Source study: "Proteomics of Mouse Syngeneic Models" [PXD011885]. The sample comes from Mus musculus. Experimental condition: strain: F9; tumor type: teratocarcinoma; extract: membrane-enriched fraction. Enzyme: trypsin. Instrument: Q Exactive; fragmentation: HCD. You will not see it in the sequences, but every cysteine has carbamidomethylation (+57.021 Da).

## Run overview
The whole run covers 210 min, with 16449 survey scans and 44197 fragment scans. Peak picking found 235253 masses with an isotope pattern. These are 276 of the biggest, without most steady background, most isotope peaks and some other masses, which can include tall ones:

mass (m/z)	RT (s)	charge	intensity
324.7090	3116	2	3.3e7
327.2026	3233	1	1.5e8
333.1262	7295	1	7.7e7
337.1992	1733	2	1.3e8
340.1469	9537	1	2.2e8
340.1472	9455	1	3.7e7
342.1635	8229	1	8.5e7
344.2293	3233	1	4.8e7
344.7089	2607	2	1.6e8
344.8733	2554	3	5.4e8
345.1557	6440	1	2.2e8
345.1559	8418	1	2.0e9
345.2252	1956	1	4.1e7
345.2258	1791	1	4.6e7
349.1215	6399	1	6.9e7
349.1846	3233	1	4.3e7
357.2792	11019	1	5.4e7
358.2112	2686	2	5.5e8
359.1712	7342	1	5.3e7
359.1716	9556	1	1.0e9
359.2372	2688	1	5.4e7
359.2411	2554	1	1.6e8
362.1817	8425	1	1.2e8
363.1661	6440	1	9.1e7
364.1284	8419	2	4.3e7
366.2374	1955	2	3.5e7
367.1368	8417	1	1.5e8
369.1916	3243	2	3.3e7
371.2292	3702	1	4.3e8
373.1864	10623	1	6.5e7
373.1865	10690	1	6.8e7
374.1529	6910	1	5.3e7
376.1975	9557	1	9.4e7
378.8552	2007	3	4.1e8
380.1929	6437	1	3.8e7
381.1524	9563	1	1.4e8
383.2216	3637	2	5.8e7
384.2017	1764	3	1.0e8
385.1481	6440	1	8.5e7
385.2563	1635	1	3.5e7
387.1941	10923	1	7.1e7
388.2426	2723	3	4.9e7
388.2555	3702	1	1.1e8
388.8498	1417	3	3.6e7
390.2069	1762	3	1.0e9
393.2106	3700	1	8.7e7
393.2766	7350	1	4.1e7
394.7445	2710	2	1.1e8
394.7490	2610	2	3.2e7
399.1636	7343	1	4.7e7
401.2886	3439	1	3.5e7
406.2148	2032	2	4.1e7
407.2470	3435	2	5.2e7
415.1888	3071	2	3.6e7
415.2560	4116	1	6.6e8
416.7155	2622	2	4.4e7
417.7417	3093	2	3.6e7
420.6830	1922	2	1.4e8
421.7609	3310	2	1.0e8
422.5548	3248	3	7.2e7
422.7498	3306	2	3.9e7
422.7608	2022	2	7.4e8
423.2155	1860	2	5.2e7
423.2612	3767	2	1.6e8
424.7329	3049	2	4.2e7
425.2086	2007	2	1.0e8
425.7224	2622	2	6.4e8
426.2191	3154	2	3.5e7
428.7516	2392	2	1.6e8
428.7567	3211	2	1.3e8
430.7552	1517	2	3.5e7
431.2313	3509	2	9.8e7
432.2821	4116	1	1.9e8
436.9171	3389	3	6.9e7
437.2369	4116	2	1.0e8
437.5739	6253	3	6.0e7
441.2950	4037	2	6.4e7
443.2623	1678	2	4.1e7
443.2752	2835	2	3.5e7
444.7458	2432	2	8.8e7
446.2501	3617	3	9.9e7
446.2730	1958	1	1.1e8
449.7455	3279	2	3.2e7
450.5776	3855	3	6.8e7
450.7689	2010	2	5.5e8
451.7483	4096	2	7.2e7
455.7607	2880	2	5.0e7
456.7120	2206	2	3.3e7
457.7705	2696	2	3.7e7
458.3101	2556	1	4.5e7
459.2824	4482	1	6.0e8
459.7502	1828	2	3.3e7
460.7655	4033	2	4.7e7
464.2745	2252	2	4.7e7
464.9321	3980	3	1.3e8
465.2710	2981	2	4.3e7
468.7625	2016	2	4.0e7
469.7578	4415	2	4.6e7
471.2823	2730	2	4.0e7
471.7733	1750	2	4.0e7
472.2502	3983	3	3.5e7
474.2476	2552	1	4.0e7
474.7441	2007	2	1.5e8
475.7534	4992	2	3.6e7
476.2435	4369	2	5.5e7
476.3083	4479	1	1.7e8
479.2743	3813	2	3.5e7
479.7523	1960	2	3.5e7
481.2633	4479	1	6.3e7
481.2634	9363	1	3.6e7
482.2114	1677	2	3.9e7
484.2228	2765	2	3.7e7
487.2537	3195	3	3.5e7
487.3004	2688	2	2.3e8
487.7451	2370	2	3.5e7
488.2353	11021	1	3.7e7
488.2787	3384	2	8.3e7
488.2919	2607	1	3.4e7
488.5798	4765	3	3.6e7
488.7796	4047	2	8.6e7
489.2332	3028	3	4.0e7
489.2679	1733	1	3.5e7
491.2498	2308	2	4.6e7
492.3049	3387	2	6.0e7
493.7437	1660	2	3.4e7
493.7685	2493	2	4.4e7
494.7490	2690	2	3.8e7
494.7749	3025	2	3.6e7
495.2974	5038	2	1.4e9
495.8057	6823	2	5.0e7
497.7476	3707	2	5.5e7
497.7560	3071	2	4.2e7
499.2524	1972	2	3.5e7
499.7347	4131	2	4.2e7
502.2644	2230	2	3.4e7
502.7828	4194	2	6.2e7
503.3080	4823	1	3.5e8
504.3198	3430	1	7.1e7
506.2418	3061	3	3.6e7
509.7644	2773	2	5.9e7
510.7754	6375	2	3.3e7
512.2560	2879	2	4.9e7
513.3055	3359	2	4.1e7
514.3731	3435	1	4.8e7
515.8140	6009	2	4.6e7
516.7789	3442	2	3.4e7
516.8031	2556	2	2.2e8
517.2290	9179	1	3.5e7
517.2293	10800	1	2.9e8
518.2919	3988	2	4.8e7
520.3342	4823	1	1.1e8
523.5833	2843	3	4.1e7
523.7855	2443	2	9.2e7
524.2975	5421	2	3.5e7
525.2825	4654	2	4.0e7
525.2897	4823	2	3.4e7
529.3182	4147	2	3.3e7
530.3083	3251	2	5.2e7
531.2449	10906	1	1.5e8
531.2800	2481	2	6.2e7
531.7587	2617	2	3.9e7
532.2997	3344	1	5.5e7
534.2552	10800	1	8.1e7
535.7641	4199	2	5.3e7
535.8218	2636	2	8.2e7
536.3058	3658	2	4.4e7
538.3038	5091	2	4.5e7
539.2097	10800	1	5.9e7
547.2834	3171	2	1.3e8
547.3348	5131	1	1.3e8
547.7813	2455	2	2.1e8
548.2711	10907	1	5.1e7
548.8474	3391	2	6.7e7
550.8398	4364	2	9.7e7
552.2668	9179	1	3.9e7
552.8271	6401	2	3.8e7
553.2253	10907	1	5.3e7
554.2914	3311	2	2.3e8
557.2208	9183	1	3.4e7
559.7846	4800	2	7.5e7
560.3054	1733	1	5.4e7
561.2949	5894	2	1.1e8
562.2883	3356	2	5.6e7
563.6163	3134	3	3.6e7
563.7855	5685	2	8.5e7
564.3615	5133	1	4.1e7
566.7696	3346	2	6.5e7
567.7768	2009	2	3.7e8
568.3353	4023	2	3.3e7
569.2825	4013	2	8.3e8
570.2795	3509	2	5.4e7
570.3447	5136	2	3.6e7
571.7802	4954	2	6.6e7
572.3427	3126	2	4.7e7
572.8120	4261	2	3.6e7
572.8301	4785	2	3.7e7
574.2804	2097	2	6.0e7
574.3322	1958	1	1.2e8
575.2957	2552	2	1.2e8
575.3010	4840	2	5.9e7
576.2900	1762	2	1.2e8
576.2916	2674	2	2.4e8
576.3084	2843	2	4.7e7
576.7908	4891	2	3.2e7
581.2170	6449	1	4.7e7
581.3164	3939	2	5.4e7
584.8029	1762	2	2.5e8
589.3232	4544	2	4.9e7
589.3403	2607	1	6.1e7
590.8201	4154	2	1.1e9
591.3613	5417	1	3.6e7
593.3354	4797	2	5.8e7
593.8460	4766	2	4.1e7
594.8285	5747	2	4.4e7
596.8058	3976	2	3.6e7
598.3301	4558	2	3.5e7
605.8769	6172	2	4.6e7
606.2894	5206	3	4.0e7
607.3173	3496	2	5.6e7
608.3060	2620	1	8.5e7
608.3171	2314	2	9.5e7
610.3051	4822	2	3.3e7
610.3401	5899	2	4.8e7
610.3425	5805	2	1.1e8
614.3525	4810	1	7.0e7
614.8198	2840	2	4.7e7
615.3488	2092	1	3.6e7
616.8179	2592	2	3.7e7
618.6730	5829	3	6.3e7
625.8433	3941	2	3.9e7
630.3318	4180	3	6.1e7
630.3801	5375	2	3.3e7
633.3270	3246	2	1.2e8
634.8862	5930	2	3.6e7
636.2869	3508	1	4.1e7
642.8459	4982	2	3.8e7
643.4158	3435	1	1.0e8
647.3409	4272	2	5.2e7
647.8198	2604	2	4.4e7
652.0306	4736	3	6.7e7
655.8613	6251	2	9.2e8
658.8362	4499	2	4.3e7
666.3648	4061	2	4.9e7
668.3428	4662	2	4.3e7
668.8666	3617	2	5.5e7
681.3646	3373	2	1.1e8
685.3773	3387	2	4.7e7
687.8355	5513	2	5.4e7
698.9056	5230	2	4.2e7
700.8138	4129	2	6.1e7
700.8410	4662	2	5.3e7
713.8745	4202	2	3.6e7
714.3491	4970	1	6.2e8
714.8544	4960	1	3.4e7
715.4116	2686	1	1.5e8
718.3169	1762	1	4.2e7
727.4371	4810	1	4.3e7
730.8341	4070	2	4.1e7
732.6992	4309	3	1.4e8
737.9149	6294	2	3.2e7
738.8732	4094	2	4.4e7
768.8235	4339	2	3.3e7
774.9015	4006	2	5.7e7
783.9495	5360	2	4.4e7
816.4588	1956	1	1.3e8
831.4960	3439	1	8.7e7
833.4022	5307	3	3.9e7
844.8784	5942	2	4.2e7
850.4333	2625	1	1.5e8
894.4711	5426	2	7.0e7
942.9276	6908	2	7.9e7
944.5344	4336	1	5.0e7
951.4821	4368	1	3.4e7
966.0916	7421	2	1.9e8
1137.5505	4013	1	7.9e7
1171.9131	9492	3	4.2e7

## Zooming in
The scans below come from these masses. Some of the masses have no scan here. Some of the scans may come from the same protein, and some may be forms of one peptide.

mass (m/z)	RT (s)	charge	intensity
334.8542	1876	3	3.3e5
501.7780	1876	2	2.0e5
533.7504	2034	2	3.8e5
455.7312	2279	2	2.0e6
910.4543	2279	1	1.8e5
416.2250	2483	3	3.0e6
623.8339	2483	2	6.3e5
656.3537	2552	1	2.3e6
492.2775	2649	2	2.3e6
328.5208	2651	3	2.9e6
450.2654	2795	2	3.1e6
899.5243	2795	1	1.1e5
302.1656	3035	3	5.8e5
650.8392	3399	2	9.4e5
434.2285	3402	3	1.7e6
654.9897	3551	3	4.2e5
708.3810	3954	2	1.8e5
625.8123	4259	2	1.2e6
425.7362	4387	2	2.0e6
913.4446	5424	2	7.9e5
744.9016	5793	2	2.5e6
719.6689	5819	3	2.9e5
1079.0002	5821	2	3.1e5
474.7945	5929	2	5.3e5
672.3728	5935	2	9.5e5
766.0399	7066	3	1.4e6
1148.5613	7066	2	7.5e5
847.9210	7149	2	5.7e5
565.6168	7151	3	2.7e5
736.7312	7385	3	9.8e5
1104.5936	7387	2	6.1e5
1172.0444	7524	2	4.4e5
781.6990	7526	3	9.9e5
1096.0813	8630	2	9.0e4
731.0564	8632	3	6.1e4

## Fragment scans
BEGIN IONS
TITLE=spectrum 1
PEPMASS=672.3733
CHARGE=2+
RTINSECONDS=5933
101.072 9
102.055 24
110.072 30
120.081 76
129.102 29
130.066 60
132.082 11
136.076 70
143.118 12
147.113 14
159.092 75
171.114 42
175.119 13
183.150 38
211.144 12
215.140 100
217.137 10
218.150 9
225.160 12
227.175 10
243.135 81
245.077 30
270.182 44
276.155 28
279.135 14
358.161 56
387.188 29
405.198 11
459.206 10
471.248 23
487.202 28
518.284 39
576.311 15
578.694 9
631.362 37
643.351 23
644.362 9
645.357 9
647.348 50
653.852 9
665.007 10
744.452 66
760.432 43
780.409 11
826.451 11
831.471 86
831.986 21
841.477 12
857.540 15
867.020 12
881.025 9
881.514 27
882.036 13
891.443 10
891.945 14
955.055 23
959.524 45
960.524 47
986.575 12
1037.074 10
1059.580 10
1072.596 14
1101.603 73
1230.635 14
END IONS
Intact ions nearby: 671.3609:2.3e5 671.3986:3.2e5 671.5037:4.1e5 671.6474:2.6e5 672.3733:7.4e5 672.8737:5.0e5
Peptide candidates:
  LEDEILLLEEK - 99%
From: Melanoma inhibitory activity protein 2 (Mia2, Q91ZV0)
Fragment annotation: [(215.140, "a2"), (243.135, "b2"), (1101.603, "y9"), (744.452, "y6"), (358.161, "b3"), (518.284, "y4"), (631.362, "y5"), (129.102, "y1-H2O"), (387.188, "y3-H2O"), (276.155, "y2"), (487.202, "b4"), (102.055, "imm. E"), (471.248, "int DEIL"), (857.540, "y7"), (1230.635, "y10"), (147.113, "y1"), (986.575, "y8"), (826.451, "b7"), (405.198, "y3"), (459.206, "a4")]

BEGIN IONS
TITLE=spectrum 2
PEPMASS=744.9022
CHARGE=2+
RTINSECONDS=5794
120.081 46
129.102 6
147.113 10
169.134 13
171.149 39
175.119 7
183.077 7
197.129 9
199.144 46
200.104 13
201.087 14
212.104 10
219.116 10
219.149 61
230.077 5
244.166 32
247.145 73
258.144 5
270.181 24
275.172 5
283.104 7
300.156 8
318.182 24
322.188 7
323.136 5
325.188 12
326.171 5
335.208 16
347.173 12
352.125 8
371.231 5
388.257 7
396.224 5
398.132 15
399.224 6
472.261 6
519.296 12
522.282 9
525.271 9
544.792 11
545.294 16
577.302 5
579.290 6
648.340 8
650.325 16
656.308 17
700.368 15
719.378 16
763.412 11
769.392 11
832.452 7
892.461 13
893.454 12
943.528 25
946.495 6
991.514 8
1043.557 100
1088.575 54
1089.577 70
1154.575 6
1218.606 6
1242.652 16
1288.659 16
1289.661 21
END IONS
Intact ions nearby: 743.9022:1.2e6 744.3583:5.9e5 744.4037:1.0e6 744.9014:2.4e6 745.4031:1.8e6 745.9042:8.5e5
Peptide candidates:
  VFAQPNLAEMIQK - 99%
From: Sphingomyelin phosphodiesterase 4 (Smpd4, Q6ZPR5)
Fragment annotation: [(1043.557, "y9"), (247.145, "b2"), (219.149, "a2"), (120.081, "imm. F"), (318.182, "b3"), (656.308, "int PNLAEM"), (719.378, "y6"), (1242.652, "y11"), (347.173, "int FAQ"), (325.188, "int PNL"), (519.296, "y4"), (147.113, "y1"), (522.282, "y9++"), (525.271, "int PNLAE"), (648.340, "y5"), (388.257, "y3"), (832.452, "y7"), (946.495, "y8"), (129.102, "y1-H2O"), (275.172, "y2"), (577.302, "y10-H2O++"), (258.144, "y2-NH3"), (371.231, "y3-NH3"), (396.224, "int PNLA")]

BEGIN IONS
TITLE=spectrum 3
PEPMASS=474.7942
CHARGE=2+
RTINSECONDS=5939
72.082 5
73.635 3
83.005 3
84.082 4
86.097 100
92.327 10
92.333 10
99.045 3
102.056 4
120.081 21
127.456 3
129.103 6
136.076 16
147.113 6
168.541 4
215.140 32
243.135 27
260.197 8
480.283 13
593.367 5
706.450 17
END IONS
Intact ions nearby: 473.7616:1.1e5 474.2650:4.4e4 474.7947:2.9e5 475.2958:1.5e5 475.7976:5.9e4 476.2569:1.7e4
Peptide candidates:
  ELYLIGIK - 85%
  other - 15%
From: Phosphatidylinositol polyphosphate 5-phosphatase type IV (Inpp5e, Q9JII1)
Fragment annotation: [(86.097, "imm. L/I"), (215.140, "a2"), (243.135, "b2"), (706.450, "y6"), (136.076, "imm. Y"), (260.197, "y2"), (129.103, "y1-H2O"), (147.113, "y1"), (102.056, "a1"), (84.082, "imm. K-NH3")]

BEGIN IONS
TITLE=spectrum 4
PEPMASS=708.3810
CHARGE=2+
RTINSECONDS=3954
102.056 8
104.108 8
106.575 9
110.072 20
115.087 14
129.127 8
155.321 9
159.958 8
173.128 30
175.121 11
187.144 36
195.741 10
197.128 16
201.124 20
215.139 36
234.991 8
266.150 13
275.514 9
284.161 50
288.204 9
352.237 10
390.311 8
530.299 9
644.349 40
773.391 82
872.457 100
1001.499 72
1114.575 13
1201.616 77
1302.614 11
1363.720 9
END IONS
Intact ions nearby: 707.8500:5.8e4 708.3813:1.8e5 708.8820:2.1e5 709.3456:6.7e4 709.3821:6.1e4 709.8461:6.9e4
Peptide candidates:
  ITSLEVENQNLR - 99%
From: Elongation factor 1-delta (Eef1d, P57776)
Fragment annotation: [(872.457, "y7"), (773.391, "y6"), (1201.616, "y10"), (1001.499, "y8"), (284.161, "b3-H2O"), (644.349, "y5"), (187.144, "a2"), (215.139, "b2"), (173.128, "int SL-CO"), (201.124, "int SL"), (197.128, "b2-H2O"), (1114.575, "y9"), (175.121, "y1"), (530.299, "y4"), (288.204, "y2"), (102.056, "imm. E")]

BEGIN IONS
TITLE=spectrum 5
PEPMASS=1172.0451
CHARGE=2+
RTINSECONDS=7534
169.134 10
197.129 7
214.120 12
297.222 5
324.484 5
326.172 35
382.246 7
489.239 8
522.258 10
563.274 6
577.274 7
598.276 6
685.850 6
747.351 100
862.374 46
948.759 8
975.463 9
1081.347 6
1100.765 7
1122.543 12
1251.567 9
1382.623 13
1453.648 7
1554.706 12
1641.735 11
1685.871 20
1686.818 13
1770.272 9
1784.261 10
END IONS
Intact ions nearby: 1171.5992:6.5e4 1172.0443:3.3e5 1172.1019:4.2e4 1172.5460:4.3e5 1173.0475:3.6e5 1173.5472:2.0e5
Peptide candidates:
  VNPVEYSTAMEFLDPSGPMMK - 99%
From: Sphingomyelin phosphodiesterase 4 (Smpd4, Q6ZPR5)
Fragment annotation: [(747.351, "y7"), (862.374, "y8"), (326.172, "int PVE"), (1382.623, "y12"), (1122.543, "y10"), (1554.706, "y14"), (214.120, "b2"), (1641.735, "y15"), (169.134, "int PV-CO"), (522.258, "b5-NH3"), (1251.567, "y11"), (975.463, "y9"), (489.239, "int PVEY"), (1453.648, "y13"), (197.129, "int PV"), (563.274, "y5")]

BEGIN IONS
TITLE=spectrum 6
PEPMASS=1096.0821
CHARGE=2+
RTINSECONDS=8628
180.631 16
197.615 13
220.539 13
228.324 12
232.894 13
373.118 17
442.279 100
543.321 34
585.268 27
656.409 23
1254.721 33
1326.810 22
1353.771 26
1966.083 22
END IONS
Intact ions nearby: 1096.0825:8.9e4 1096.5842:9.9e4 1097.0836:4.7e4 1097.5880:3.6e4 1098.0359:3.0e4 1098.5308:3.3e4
Peptide candidates:
  [Gln->pyro-Glu]-QQLPDCIVGEEGLILTPLGR - 90%
From: Sphingomyelin phosphodiesterase 4 (Smpd4, Q6ZPR5)
Fragment annotation: [(442.279, "y4"), (543.321, "y5"), (1254.721, "y12"), (585.268, "int PDCIV"), (1353.771, "y13"), (656.409, "y6"), (373.118, "int PDC")]

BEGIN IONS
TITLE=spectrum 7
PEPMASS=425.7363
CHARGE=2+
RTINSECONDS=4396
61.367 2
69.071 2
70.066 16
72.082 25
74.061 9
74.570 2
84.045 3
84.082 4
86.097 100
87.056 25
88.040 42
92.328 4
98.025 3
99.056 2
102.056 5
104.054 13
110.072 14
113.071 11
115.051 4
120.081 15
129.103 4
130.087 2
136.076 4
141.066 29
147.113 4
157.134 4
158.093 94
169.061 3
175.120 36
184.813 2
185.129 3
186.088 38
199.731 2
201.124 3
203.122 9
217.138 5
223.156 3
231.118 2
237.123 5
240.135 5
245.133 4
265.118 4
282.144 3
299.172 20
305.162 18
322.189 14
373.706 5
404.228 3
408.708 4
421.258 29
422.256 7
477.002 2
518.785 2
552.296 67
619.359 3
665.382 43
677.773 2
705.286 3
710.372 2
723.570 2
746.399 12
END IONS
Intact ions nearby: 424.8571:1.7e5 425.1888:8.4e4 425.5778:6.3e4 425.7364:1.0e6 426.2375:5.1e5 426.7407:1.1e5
Peptide candidates:
  NALMVFR - 99%
From: Sphingomyelin phosphodiesterase 4 (Smpd4, Q6ZPR5)
Fragment annotation: [(86.097, "imm. L/I"), (158.093, "a2"), (552.296, "y4"), (665.382, "y5"), (186.088, "b2"), (175.120, "y1"), (421.258, "y3"), (87.056, "a1"), (72.082, "imm. V"), (299.172, "b3"), (305.162, "y2-NH3"), (120.081, "imm. F"), (322.189, "y2"), (104.054, "imm. M"), (203.122, "int MV-CO"), (217.138, "int LM-CO"), (157.134, "int AL-CO"), (245.133, "int LM"), (185.129, "int AL"), (169.061, "b2-NH3"), (282.144, "b3-NH3"), (404.228, "y3-NH3"), (231.118, "int MV")]

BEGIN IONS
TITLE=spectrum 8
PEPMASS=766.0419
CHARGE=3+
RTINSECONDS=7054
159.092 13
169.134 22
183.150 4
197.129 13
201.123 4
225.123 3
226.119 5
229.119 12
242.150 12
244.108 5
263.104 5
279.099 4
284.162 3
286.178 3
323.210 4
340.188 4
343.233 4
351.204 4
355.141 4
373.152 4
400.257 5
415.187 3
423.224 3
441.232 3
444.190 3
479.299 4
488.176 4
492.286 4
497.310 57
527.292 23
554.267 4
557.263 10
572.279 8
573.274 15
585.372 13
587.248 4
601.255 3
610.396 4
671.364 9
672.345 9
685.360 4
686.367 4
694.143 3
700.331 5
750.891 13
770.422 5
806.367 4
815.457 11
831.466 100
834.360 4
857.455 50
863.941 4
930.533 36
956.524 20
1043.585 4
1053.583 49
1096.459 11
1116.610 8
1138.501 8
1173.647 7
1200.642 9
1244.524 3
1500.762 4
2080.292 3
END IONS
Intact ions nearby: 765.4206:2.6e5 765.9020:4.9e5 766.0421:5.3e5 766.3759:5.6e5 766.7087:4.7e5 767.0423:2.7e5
Peptide candidates:
  LQAEDYNFDFPVSCLPGPVK - 99%
From: Sphingomyelin phosphodiesterase 4 (Smpd4, Q6ZPR5)
Fragment annotation: [(497.310, "y5"), (857.455, "y8"), (1053.583, "y10"), (527.292, "y10++"), (956.524, "y9"), (242.150, "b2"), (1096.459, "b9"), (557.263, "b5"), (1200.642, "y11"), (770.422, "y7"), (400.257, "y4"), (343.233, "y3"), (834.360, "b7"), (610.396, "y6"), (806.367, "a7"), (351.204, "int PGPV"), (284.162, "int PVS"), (225.123, "b2-NH3"), (444.190, "int PVSC")]
Apparently also in the isolation window: LDEGWVPLETMIK [z=2] - b2 229.119, y4 492.286, b6 700.331, y7 831.466, y8 930.533, y9 1116.610

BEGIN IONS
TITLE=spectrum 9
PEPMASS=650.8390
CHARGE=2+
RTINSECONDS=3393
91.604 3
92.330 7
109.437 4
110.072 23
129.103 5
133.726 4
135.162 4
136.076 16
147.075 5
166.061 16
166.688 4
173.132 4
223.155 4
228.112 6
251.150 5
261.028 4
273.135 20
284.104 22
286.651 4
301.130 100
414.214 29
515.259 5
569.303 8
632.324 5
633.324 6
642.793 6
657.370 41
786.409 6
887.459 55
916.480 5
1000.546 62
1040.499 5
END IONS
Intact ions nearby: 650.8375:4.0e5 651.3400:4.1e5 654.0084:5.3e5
Peptide candidates:
  YHLTEPALSNR - 99%
From: Sphingomyelin phosphodiesterase 4 (Smpd4, Q6ZPR5)
Fragment annotation: [(301.130, "b2"), (1000.546, "y9"), (887.459, "y8"), (657.370, "y6"), (414.214, "b3"), (110.072, "imm. H"), (273.135, "a2"), (136.076, "imm. Y"), (569.303, "y10++"), (786.409, "y7"), (251.150, "int HL"), (515.259, "b4"), (223.155, "int HL-CO")]

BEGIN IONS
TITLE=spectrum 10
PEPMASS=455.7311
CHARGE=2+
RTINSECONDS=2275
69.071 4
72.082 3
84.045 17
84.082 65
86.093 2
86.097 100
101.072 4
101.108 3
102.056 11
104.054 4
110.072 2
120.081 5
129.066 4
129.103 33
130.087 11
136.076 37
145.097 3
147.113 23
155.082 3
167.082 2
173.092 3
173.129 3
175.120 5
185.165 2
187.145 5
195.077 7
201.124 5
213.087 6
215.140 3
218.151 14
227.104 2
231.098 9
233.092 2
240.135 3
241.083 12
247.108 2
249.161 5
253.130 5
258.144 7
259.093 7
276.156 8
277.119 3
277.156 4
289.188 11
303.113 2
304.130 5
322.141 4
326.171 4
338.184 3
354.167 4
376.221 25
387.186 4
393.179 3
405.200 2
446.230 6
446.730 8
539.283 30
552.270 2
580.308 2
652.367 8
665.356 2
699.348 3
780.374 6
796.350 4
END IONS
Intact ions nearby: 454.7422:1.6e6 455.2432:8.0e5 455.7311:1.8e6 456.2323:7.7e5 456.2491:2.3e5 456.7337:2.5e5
Peptide candidates:
  EEIYSAAK - 99%
From: Estradiol 17-beta-dehydrogenase 11 (Hsd17b11, Q9EQ06)
Fragment annotation: [(86.097, "imm. L/I"), (84.082, "imm. K-NH3"), (136.076, "imm. Y"), (129.103, "y1-H2O"), (539.283, "y5"), (376.221, "y4"), (147.113, "y1"), (84.045, "imm. E-H2O"), (218.151, "y2"), (241.083, "b2-H2O"), (289.188, "y3"), (102.056, "a1"), (130.087, "y1-NH3"), (231.098, "a2"), (446.730, "prec-H2O++"), (652.367, "y6"), (259.093, "b2"), (249.161, "int IY-CO"), (304.130, "int YSA-H2O"), (201.124, "y2-NH3"), (277.156, "int IY"), (322.141, "int YSA"), (354.167, "b3-H2O"), (393.179, "int YSAA"), (101.108, "imm. K")]

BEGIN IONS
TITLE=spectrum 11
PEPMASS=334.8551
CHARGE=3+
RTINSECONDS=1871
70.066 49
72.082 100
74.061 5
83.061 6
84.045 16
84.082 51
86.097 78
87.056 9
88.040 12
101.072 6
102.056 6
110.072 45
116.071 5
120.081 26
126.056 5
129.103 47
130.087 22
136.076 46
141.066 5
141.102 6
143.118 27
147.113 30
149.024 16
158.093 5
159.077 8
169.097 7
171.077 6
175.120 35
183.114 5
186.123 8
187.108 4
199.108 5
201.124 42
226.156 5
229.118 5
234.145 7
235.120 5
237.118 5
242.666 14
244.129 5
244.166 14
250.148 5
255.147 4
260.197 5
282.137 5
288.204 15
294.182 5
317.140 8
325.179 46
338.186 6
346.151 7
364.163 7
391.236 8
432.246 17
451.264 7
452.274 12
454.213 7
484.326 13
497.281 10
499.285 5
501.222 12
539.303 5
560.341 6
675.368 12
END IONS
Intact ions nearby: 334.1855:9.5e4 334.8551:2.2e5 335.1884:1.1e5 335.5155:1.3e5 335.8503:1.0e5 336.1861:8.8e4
Peptide candidates:
  VDLDKPTSK - 95%
From: Trans-Golgi network integral membrane protein 1 (Tgoln1, Q62313) (or a close relative)
Fragment annotation: [(72.082, "imm. V"), (86.097, "imm. L/I"), (84.082, "imm. K-NH3"), (70.066, "imm. P"), (129.103, "y1-H2O"), (147.113, "y1"), (130.087, "y1-NH3"), (432.246, "y4"), (88.040, "imm. D"), (675.368, "y6"), (234.145, "y2"), (338.186, "y6++"), (560.341, "y5"), (74.061, "y1++"), (187.108, "a2")]

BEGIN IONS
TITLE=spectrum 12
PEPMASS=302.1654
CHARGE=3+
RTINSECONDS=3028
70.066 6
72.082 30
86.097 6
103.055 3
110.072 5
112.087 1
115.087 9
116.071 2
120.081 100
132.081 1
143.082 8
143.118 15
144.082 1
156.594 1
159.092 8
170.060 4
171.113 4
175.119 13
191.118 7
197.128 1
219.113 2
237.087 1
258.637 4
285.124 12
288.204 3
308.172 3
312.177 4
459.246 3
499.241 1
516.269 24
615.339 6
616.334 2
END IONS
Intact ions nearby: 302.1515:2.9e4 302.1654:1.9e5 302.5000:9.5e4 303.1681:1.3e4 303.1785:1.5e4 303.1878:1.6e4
Peptide candidates:
  FAAVGFHR - 99%
From: Estradiol 17-beta-dehydrogenase 11 (Hsd17b11, Q9EQ06) (or a close relative)
Fragment annotation: [(120.081, "imm. F"), (72.082, "imm. V"), (516.269, "y4"), (143.118, "int AV-CO"), (175.119, "y1"), (115.087, "int AA-CO"), (143.082, "int AA"), (191.118, "a2"), (615.339, "y5"), (110.072, "imm. H"), (171.113, "int AV"), (312.177, "y2"), (258.637, "y4++"), (308.172, "y5++"), (459.246, "y3"), (219.113, "b2"), (112.087, "imm. R-NH3"), (156.594, "y2++"), (499.241, "y4-NH3")]

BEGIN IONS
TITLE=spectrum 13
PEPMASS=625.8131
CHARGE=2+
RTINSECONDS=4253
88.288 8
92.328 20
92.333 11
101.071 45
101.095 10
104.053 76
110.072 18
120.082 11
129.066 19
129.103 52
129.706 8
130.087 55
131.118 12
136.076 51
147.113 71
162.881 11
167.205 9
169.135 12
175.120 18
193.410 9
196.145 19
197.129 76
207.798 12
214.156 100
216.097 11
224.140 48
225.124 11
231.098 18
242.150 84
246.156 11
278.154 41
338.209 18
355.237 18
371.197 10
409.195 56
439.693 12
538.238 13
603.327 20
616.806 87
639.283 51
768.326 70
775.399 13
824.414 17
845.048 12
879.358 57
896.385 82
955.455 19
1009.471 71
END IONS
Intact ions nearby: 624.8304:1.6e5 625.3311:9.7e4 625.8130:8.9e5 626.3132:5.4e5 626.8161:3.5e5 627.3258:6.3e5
Peptide candidates:
  QLLQETEMMK - 99%
From: Melanoma inhibitory activity protein 2 (Mia2, Q91ZV0)
Fragment annotation: [(214.156, "a2"), (616.806, "prec-H2O++"), (242.150, "b2"), (896.385, "y7"), (104.053, "imm. M"), (147.113, "y1"), (1009.471, "y8"), (768.326, "y6"), (879.358, "y7-NH3"), (409.195, "y3"), (130.087, "y1-NH3"), (129.103, "y1-H2O"), (639.283, "y5"), (224.140, "b2-H2O"), (101.071, "a1"), (278.154, "y2"), (955.455, "b8-H2O"), (231.098, "int ET"), (355.237, "b3"), (338.209, "b3-NH3"), (824.414, "b7-H2O"), (538.238, "y4"), (439.693, "y7-H2O++"), (225.124, "b2-NH3")]

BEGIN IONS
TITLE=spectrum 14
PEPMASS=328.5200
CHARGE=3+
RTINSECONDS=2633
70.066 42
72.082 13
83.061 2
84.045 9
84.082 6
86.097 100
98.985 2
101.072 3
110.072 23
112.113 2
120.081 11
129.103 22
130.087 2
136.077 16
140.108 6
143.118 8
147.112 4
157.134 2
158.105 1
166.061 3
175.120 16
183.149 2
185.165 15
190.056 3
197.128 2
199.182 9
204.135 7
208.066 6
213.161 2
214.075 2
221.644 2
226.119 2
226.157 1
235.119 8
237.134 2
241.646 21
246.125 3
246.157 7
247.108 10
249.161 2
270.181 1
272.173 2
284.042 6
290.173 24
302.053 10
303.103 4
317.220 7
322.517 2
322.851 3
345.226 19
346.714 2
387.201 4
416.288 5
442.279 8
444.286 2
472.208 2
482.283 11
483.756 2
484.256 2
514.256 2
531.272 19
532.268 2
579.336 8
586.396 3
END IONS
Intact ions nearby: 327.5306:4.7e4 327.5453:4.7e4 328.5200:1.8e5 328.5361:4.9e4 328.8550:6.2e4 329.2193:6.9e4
Peptide candidates:
  QYLPHVAR - 99%
From: Surfeit locus protein 4 (Surf4, Q64310)
Fragment annotation: [(86.097, "imm. L/I"), (70.066, "imm. P"), (290.173, "y5++"), (110.072, "imm. H"), (241.646, "y4++"), (345.226, "y3"), (175.120, "y1"), (136.077, "imm. Y"), (72.082, "imm. V"), (482.283, "y4"), (84.045, "imm. Q-NH3"), (579.336, "y5"), (235.119, "int PH"), (246.157, "y2"), (387.201, "b3-H2O"), (322.851, "prec-H2O+++ isotope"), (101.072, "a1"), (322.517, "prec-H2O+++"), (346.714, "y6++"), (237.134, "int HV"), (484.256, "b4-H2O")]

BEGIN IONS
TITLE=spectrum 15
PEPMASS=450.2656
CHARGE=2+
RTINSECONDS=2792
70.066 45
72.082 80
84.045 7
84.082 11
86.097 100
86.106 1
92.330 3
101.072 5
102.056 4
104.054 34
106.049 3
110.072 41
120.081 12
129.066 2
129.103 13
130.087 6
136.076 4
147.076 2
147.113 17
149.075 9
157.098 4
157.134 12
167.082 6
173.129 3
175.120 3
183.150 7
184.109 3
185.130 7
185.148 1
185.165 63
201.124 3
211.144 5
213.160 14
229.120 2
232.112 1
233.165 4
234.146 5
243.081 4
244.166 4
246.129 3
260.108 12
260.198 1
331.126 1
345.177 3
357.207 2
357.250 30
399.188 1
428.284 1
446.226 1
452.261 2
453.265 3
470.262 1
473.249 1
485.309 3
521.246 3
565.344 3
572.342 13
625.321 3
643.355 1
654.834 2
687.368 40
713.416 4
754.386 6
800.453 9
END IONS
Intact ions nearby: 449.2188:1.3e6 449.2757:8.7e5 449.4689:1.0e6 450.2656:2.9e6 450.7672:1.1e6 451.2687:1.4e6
Peptide candidates:
  VLDSGAPIK - 99%
From: ATP synthase F(1) complex catalytic subunit beta, mitochondrial (Atp5f1b, P56480)
Fragment annotation: [(86.097, "imm. L/I"), (72.082, "imm. V"), (185.165, "a2"), (70.066, "imm. P"), (687.368, "y7"), (357.250, "y3"), (147.113, "y1"), (213.160, "b2"), (572.342, "y6"), (129.103, "y1-H2O"), (84.082, "imm. K-NH3"), (800.453, "y8"), (183.150, "int PI-CO"), (130.087, "y1-NH3"), (211.144, "int PI"), (101.072, "int GA-CO"), (485.309, "y5"), (201.124, "int LD-CO"), (129.066, "int GA"), (229.120, "int LD"), (260.198, "y2"), (331.126, "int DSGA"), (428.284, "y4")]

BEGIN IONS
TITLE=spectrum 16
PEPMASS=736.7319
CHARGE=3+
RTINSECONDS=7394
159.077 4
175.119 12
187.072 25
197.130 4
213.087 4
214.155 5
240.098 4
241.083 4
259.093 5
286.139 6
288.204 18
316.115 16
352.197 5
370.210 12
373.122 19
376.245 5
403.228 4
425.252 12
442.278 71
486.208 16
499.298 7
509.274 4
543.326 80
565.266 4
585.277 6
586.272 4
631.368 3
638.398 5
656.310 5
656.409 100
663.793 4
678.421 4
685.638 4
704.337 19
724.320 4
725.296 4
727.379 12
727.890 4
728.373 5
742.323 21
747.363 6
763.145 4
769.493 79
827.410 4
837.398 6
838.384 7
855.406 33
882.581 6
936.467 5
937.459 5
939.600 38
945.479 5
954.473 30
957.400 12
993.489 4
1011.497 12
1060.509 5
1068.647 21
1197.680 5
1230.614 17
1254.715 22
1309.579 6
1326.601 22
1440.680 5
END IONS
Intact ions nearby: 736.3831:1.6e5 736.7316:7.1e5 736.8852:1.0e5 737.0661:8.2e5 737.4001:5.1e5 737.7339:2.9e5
Relative to scan 6, the neutral mass is about 17.02 Da heavier. Recurring here: scan 6's y4, y5, y6 and y12.
Peptide candidates:
  QQLPDCIVGEEGLILTPLGR - 99%
From: Sphingomyelin phosphodiesterase 4 (Smpd4, Q6ZPR5)
Fragment annotation: [(656.409, "y6"), (543.326, "y5"), (769.493, "y7"), (442.278, "y4"), (939.600, "y9"), (855.406, "b7"), (954.473, "b8"), (187.072, "int GE"), (1254.715, "y12"), (1326.601, "b12"), (742.323, "b6"), (1068.647, "y10"), (316.115, "int GEE"), (175.119, "y1"), (370.210, "b3"), (1011.497, "b9"), (425.252, "y4-NH3"), (838.384, "b7-NH3"), (837.398, "b7-H2O"), (882.581, "y8"), (1309.579, "b12-NH3"), (286.139, "int VGE"), (936.467, "b8-H2O"), (259.093, "int EE"), (352.197, "b3-H2O"), (1197.680, "y11"), (376.245, "y7-H2O++"), (638.398, "y6-H2O"), (725.296, "b6-NH3"), (240.098, "b2-NH3"), (241.083, "int EE-H2O"), (827.410, "a7"), (565.266, "b5-NH3"), (213.087, "int PD"), (159.077, "int GE-CO"), (993.489, "b9-H2O")]

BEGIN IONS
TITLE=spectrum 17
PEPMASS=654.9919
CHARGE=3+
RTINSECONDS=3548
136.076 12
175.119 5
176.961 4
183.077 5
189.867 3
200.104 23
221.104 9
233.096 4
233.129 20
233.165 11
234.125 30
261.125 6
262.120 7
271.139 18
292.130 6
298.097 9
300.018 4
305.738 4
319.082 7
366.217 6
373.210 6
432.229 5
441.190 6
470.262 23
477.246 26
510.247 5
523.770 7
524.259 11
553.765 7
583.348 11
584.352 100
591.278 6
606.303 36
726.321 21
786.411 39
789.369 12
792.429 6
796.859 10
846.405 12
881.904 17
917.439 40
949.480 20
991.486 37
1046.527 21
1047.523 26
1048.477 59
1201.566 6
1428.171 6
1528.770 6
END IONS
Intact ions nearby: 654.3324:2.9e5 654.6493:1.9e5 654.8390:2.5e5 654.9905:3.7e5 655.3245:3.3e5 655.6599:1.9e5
Peptide candidates:
  MTAHPPPGQPYSDPALQR - 90%
From: Melanoma inhibitory activity protein 2 (Mia2, Q91ZV0)
Fragment annotation: [(584.352, "y5"), (917.439, "b9"), (786.411, "y7"), (477.246, "int PPPGQ"), (1047.523, "y9 isotope"), (1046.527, "y9"), (949.480, "y8"), (136.076, "imm. Y"), (789.369, "b8"), (523.770, "y9++"), (441.190, "b4"), (175.119, "y1"), (233.096, "b2")]

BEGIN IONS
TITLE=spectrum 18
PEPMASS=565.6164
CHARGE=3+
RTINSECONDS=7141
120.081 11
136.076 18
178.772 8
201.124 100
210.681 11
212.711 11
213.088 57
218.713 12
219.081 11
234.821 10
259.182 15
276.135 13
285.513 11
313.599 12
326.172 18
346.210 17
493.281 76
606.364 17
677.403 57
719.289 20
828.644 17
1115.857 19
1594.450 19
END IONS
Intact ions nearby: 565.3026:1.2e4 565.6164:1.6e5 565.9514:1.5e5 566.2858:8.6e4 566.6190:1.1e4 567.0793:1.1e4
Peptide candidates:
  DIPDLYDDAAIFQAK - 85%
  other - 15%
From: Squalene monooxygenase (Sqle, P52019)
Fragment annotation: [(201.124, "a2"), (493.281, "y4"), (677.403, "y6"), (213.088, "int PD"), (719.289, "int PDLYDD"), (326.172, "b3"), (136.076, "imm. Y"), (346.210, "y3"), (606.364, "y5"), (276.135, "int FQ"), (120.081, "imm. F")]

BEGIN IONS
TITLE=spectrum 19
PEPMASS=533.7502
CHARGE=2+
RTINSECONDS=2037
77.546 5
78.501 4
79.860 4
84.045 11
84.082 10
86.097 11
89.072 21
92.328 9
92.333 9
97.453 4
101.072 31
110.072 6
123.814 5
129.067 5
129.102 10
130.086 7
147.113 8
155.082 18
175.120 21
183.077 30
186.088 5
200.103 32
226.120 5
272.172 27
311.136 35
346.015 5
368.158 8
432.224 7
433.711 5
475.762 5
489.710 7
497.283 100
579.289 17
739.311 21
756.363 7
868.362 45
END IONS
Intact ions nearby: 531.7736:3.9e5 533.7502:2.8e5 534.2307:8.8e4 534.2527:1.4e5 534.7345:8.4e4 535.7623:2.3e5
Peptide candidates:
  [Gln->pyro-Glu]-QAQGSDPQPR - 99%
From: Sphingomyelin phosphodiesterase 4 (Smpd4, Q6ZPR5)
Fragment annotation: [(497.283, "y4"), (311.136, "b3"), (200.103, "int AQ"), (101.072, "imm. Q"), (183.077, "b2"), (272.172, "y2"), (175.120, "y1"), (155.082, "a2"), (84.045, "a1"), (368.158, "b4"), (756.363, "y7"), (433.711, "y8-H2O++"), (226.120, "int PQ"), (186.088, "int QG")]

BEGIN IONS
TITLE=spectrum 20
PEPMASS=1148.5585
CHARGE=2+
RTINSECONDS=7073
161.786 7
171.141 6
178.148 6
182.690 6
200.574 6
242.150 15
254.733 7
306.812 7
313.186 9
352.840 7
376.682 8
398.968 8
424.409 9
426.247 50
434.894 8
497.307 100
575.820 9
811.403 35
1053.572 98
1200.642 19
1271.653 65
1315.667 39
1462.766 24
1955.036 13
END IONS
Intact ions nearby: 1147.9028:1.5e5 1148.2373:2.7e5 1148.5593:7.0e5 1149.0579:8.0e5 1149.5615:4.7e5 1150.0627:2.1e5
Same neutral mass as scan 8, at another charge and at about the same time. Recurring here: scan 8's b2, y5, y10 and y11.
Peptide candidates:
  LQAEDYNFDFPVSCLPGPVK - 90%
From: Sphingomyelin phosphodiesterase 4 (Smpd4, Q6ZPR5)
Fragment annotation: [(497.307, "y5"), (1053.572, "y10"), (1315.667, "y12"), (1200.642, "y11"), (242.150, "b2"), (313.186, "b3")]

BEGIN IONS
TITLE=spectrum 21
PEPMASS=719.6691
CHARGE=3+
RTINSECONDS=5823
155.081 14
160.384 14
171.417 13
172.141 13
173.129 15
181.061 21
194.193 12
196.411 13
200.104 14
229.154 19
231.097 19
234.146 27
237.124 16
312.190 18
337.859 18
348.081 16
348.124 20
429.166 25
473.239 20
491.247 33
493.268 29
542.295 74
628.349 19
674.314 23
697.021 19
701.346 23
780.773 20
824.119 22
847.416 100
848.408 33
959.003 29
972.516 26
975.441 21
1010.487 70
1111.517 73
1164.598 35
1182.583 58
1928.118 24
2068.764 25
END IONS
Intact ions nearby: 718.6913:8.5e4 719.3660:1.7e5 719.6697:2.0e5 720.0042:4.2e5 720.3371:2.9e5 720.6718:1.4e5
Peptide candidates:
  ESTEAQSLEATYENLEQSK - 90%
From: a variant or close relative of Melanoma inhibitory activity protein 2 (Mia2, Q91ZV0)
Fragment annotation: [(847.416, "y7"), (1111.517, "y9"), (1010.487, "y8"), (1182.583, "y10"), (491.247, "y4"), (234.146, "y2"), (429.166, "b4-H2O"), (701.346, "y6-NH3"), (975.441, "b9"), (473.239, "y4-H2O"), (231.097, "int TE"), (237.124, "y4-H2O++"), (200.104, "int AQ")]

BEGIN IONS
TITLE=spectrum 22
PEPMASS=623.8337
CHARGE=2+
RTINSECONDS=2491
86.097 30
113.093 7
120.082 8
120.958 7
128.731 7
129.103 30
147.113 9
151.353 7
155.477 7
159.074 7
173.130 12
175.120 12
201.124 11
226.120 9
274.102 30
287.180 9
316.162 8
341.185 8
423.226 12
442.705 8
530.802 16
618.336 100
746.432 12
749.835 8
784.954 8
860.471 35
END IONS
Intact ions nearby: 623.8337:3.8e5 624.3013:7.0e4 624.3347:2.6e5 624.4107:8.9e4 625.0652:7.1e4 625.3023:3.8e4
Peptide candidates:
  ADSINKPFAQR - 99%
From: Sphingomyelin phosphodiesterase 4 (Smpd4, Q6ZPR5)
Fragment annotation: [(618.336, "y5"), (860.471, "y7"), (274.102, "b3"), (86.097, "imm. L/I"), (530.802, "y9++"), (175.120, "y1"), (746.432, "y6"), (173.130, "int SI-CO"), (201.124, "int SI"), (120.082, "imm. F"), (159.074, "a2")]

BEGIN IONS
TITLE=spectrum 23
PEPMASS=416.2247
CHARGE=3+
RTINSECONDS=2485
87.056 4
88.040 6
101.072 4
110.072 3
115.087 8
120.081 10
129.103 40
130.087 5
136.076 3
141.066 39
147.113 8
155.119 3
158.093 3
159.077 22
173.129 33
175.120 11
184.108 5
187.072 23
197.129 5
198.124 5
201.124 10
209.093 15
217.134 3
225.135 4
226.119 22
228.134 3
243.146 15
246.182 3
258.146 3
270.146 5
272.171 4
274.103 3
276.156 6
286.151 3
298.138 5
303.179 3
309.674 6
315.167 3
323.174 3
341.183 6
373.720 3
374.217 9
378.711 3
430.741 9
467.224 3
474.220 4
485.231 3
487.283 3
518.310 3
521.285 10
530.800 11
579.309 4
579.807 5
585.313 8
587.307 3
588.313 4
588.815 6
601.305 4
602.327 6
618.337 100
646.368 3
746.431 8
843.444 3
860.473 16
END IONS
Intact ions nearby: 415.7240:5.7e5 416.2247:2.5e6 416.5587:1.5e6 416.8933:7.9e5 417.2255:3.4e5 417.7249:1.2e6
The same neutral mass as scan 22, at another charge and at about the same time. Recurring here: that scan's b3, y1, y5, y6, y7 and y9++.
Peptide candidates:
  ADSINKPFAQR - 99%
From: Sphingomyelin phosphodiesterase 4 (Smpd4, Q6ZPR5)
Fragment annotation: [(618.337, "y5"), (173.129, "int SI-CO"), (187.072, "b2"), (159.077, "a2"), (860.473, "y7"), (243.146, "int NK"), (530.800, "y9++"), (175.120, "y1"), (521.285, "y4"), (201.124, "int SI"), (120.081, "imm. F"), (374.217, "y3"), (430.741, "y7++"), (746.431, "y6"), (309.674, "y5++"), (588.815, "y10++ isotope"), (88.040, "imm. D"), (601.305, "y5-NH3"), (588.313, "y10++"), (87.056, "imm. N"), (101.072, "imm. Q"), (579.309, "y10-H2O++"), (373.720, "y6++"), (228.134, "int IN"), (487.283, "y8++"), (286.151, "y2-NH3"), (274.103, "b3"), (843.444, "y7-NH3"), (315.167, "b6++"), (303.179, "y2"), (158.093, "y1-NH3")]

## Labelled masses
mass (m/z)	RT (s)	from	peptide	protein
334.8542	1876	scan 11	VDLDKPTSK	Tgoln1 (or a close relative)
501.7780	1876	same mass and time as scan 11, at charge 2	VDLDKPTSK	Tgoln1 (or a close relative)
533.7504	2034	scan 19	[Gln->pyro-Glu]-QAQGSDPQPR	Smpd4
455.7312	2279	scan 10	EEIYSAAK	Hsd17b11
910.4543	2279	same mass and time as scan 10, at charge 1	EEIYSAAK	Hsd17b11
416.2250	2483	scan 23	ADSINKPFAQR	Smpd4
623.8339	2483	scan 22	ADSINKPFAQR	Smpd4
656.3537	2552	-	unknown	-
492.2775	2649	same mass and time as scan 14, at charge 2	QYLPHVAR	Surf4
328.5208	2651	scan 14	QYLPHVAR	Surf4
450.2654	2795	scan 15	VLDSGAPIK	Atp5f1b
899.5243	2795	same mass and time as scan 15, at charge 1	VLDSGAPIK	Atp5f1b
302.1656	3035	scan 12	FAAVGFHR	Hsd17b11 (or a close relative)
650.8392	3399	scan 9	YHLTEPALSNR	Smpd4
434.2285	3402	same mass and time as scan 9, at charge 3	YHLTEPALSNR	Smpd4
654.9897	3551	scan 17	MTAHPPPGQPYSDPALQR	Mia2
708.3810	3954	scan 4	ITSLEVENQNLR	Eef1d
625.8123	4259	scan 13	QLLQETEMMK	Mia2
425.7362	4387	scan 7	NALMVFR	Smpd4
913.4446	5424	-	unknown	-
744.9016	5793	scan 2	VFAQPNLAEMIQK	Smpd4
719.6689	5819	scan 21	ESTEAQSLEATYENLEQSK	a variant or close relative of Mia2
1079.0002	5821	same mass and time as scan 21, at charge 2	ESTEAQSLEATYENLEQSK	a variant or close relative of Mia2
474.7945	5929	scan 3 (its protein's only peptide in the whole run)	ELYLIGIK	Inpp5e (rests on one peptide)
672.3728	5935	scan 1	LEDEILLLEEK	Mia2
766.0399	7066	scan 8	LQAEDYNFDFPVSCLPGPVK	Smpd4
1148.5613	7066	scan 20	LQAEDYNFDFPVSCLPGPVK	Smpd4
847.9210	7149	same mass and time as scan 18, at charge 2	DIPDLYDDAAIFQAK	Sqle
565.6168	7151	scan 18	DIPDLYDDAAIFQAK	Sqle
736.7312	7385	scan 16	QQLPDCIVGEEGLILTPLGR	Smpd4
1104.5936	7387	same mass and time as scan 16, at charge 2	QQLPDCIVGEEGLILTPLGR	Smpd4
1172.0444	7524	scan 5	VNPVEYSTAMEFLDPSGPMMK	Smpd4
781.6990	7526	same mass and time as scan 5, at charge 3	VNPVEYSTAMEFLDPSGPMMK	Smpd4
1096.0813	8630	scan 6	[Gln->pyro-Glu]-QQLPDCIVGEEGLILTPLGR	Smpd4
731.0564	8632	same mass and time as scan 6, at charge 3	[Gln->pyro-Glu]-QQLPDCIVGEEGLILTPLGR	Smpd4

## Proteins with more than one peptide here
- Scans 1, 13, 17 and 21: 4 peptides of Melanoma inhibitory activity protein 2 (Mia2, Q91ZV0) or of its close relatives.
- Scans 2, 5, 6, 7, 8, 9, 16, 19, 20, 22 and 23: 8 peptides of Sphingomyelin phosphodiesterase 4 (Smpd4, Q6ZPR5). These scans cover residues 18-28, 75-95, 100-119, 414-423, 461-467, 471-483, 650-669 and 735-745 of its 823 residues.
- Scans 10 and 12: 2 peptides of Estradiol 17-beta-dehydrogenase 11 (Hsd17b11, Q9EQ06). These scans cover residues 98-105 and 190-197 of its 298 residues. 1 of the peptides could also come from a close relative.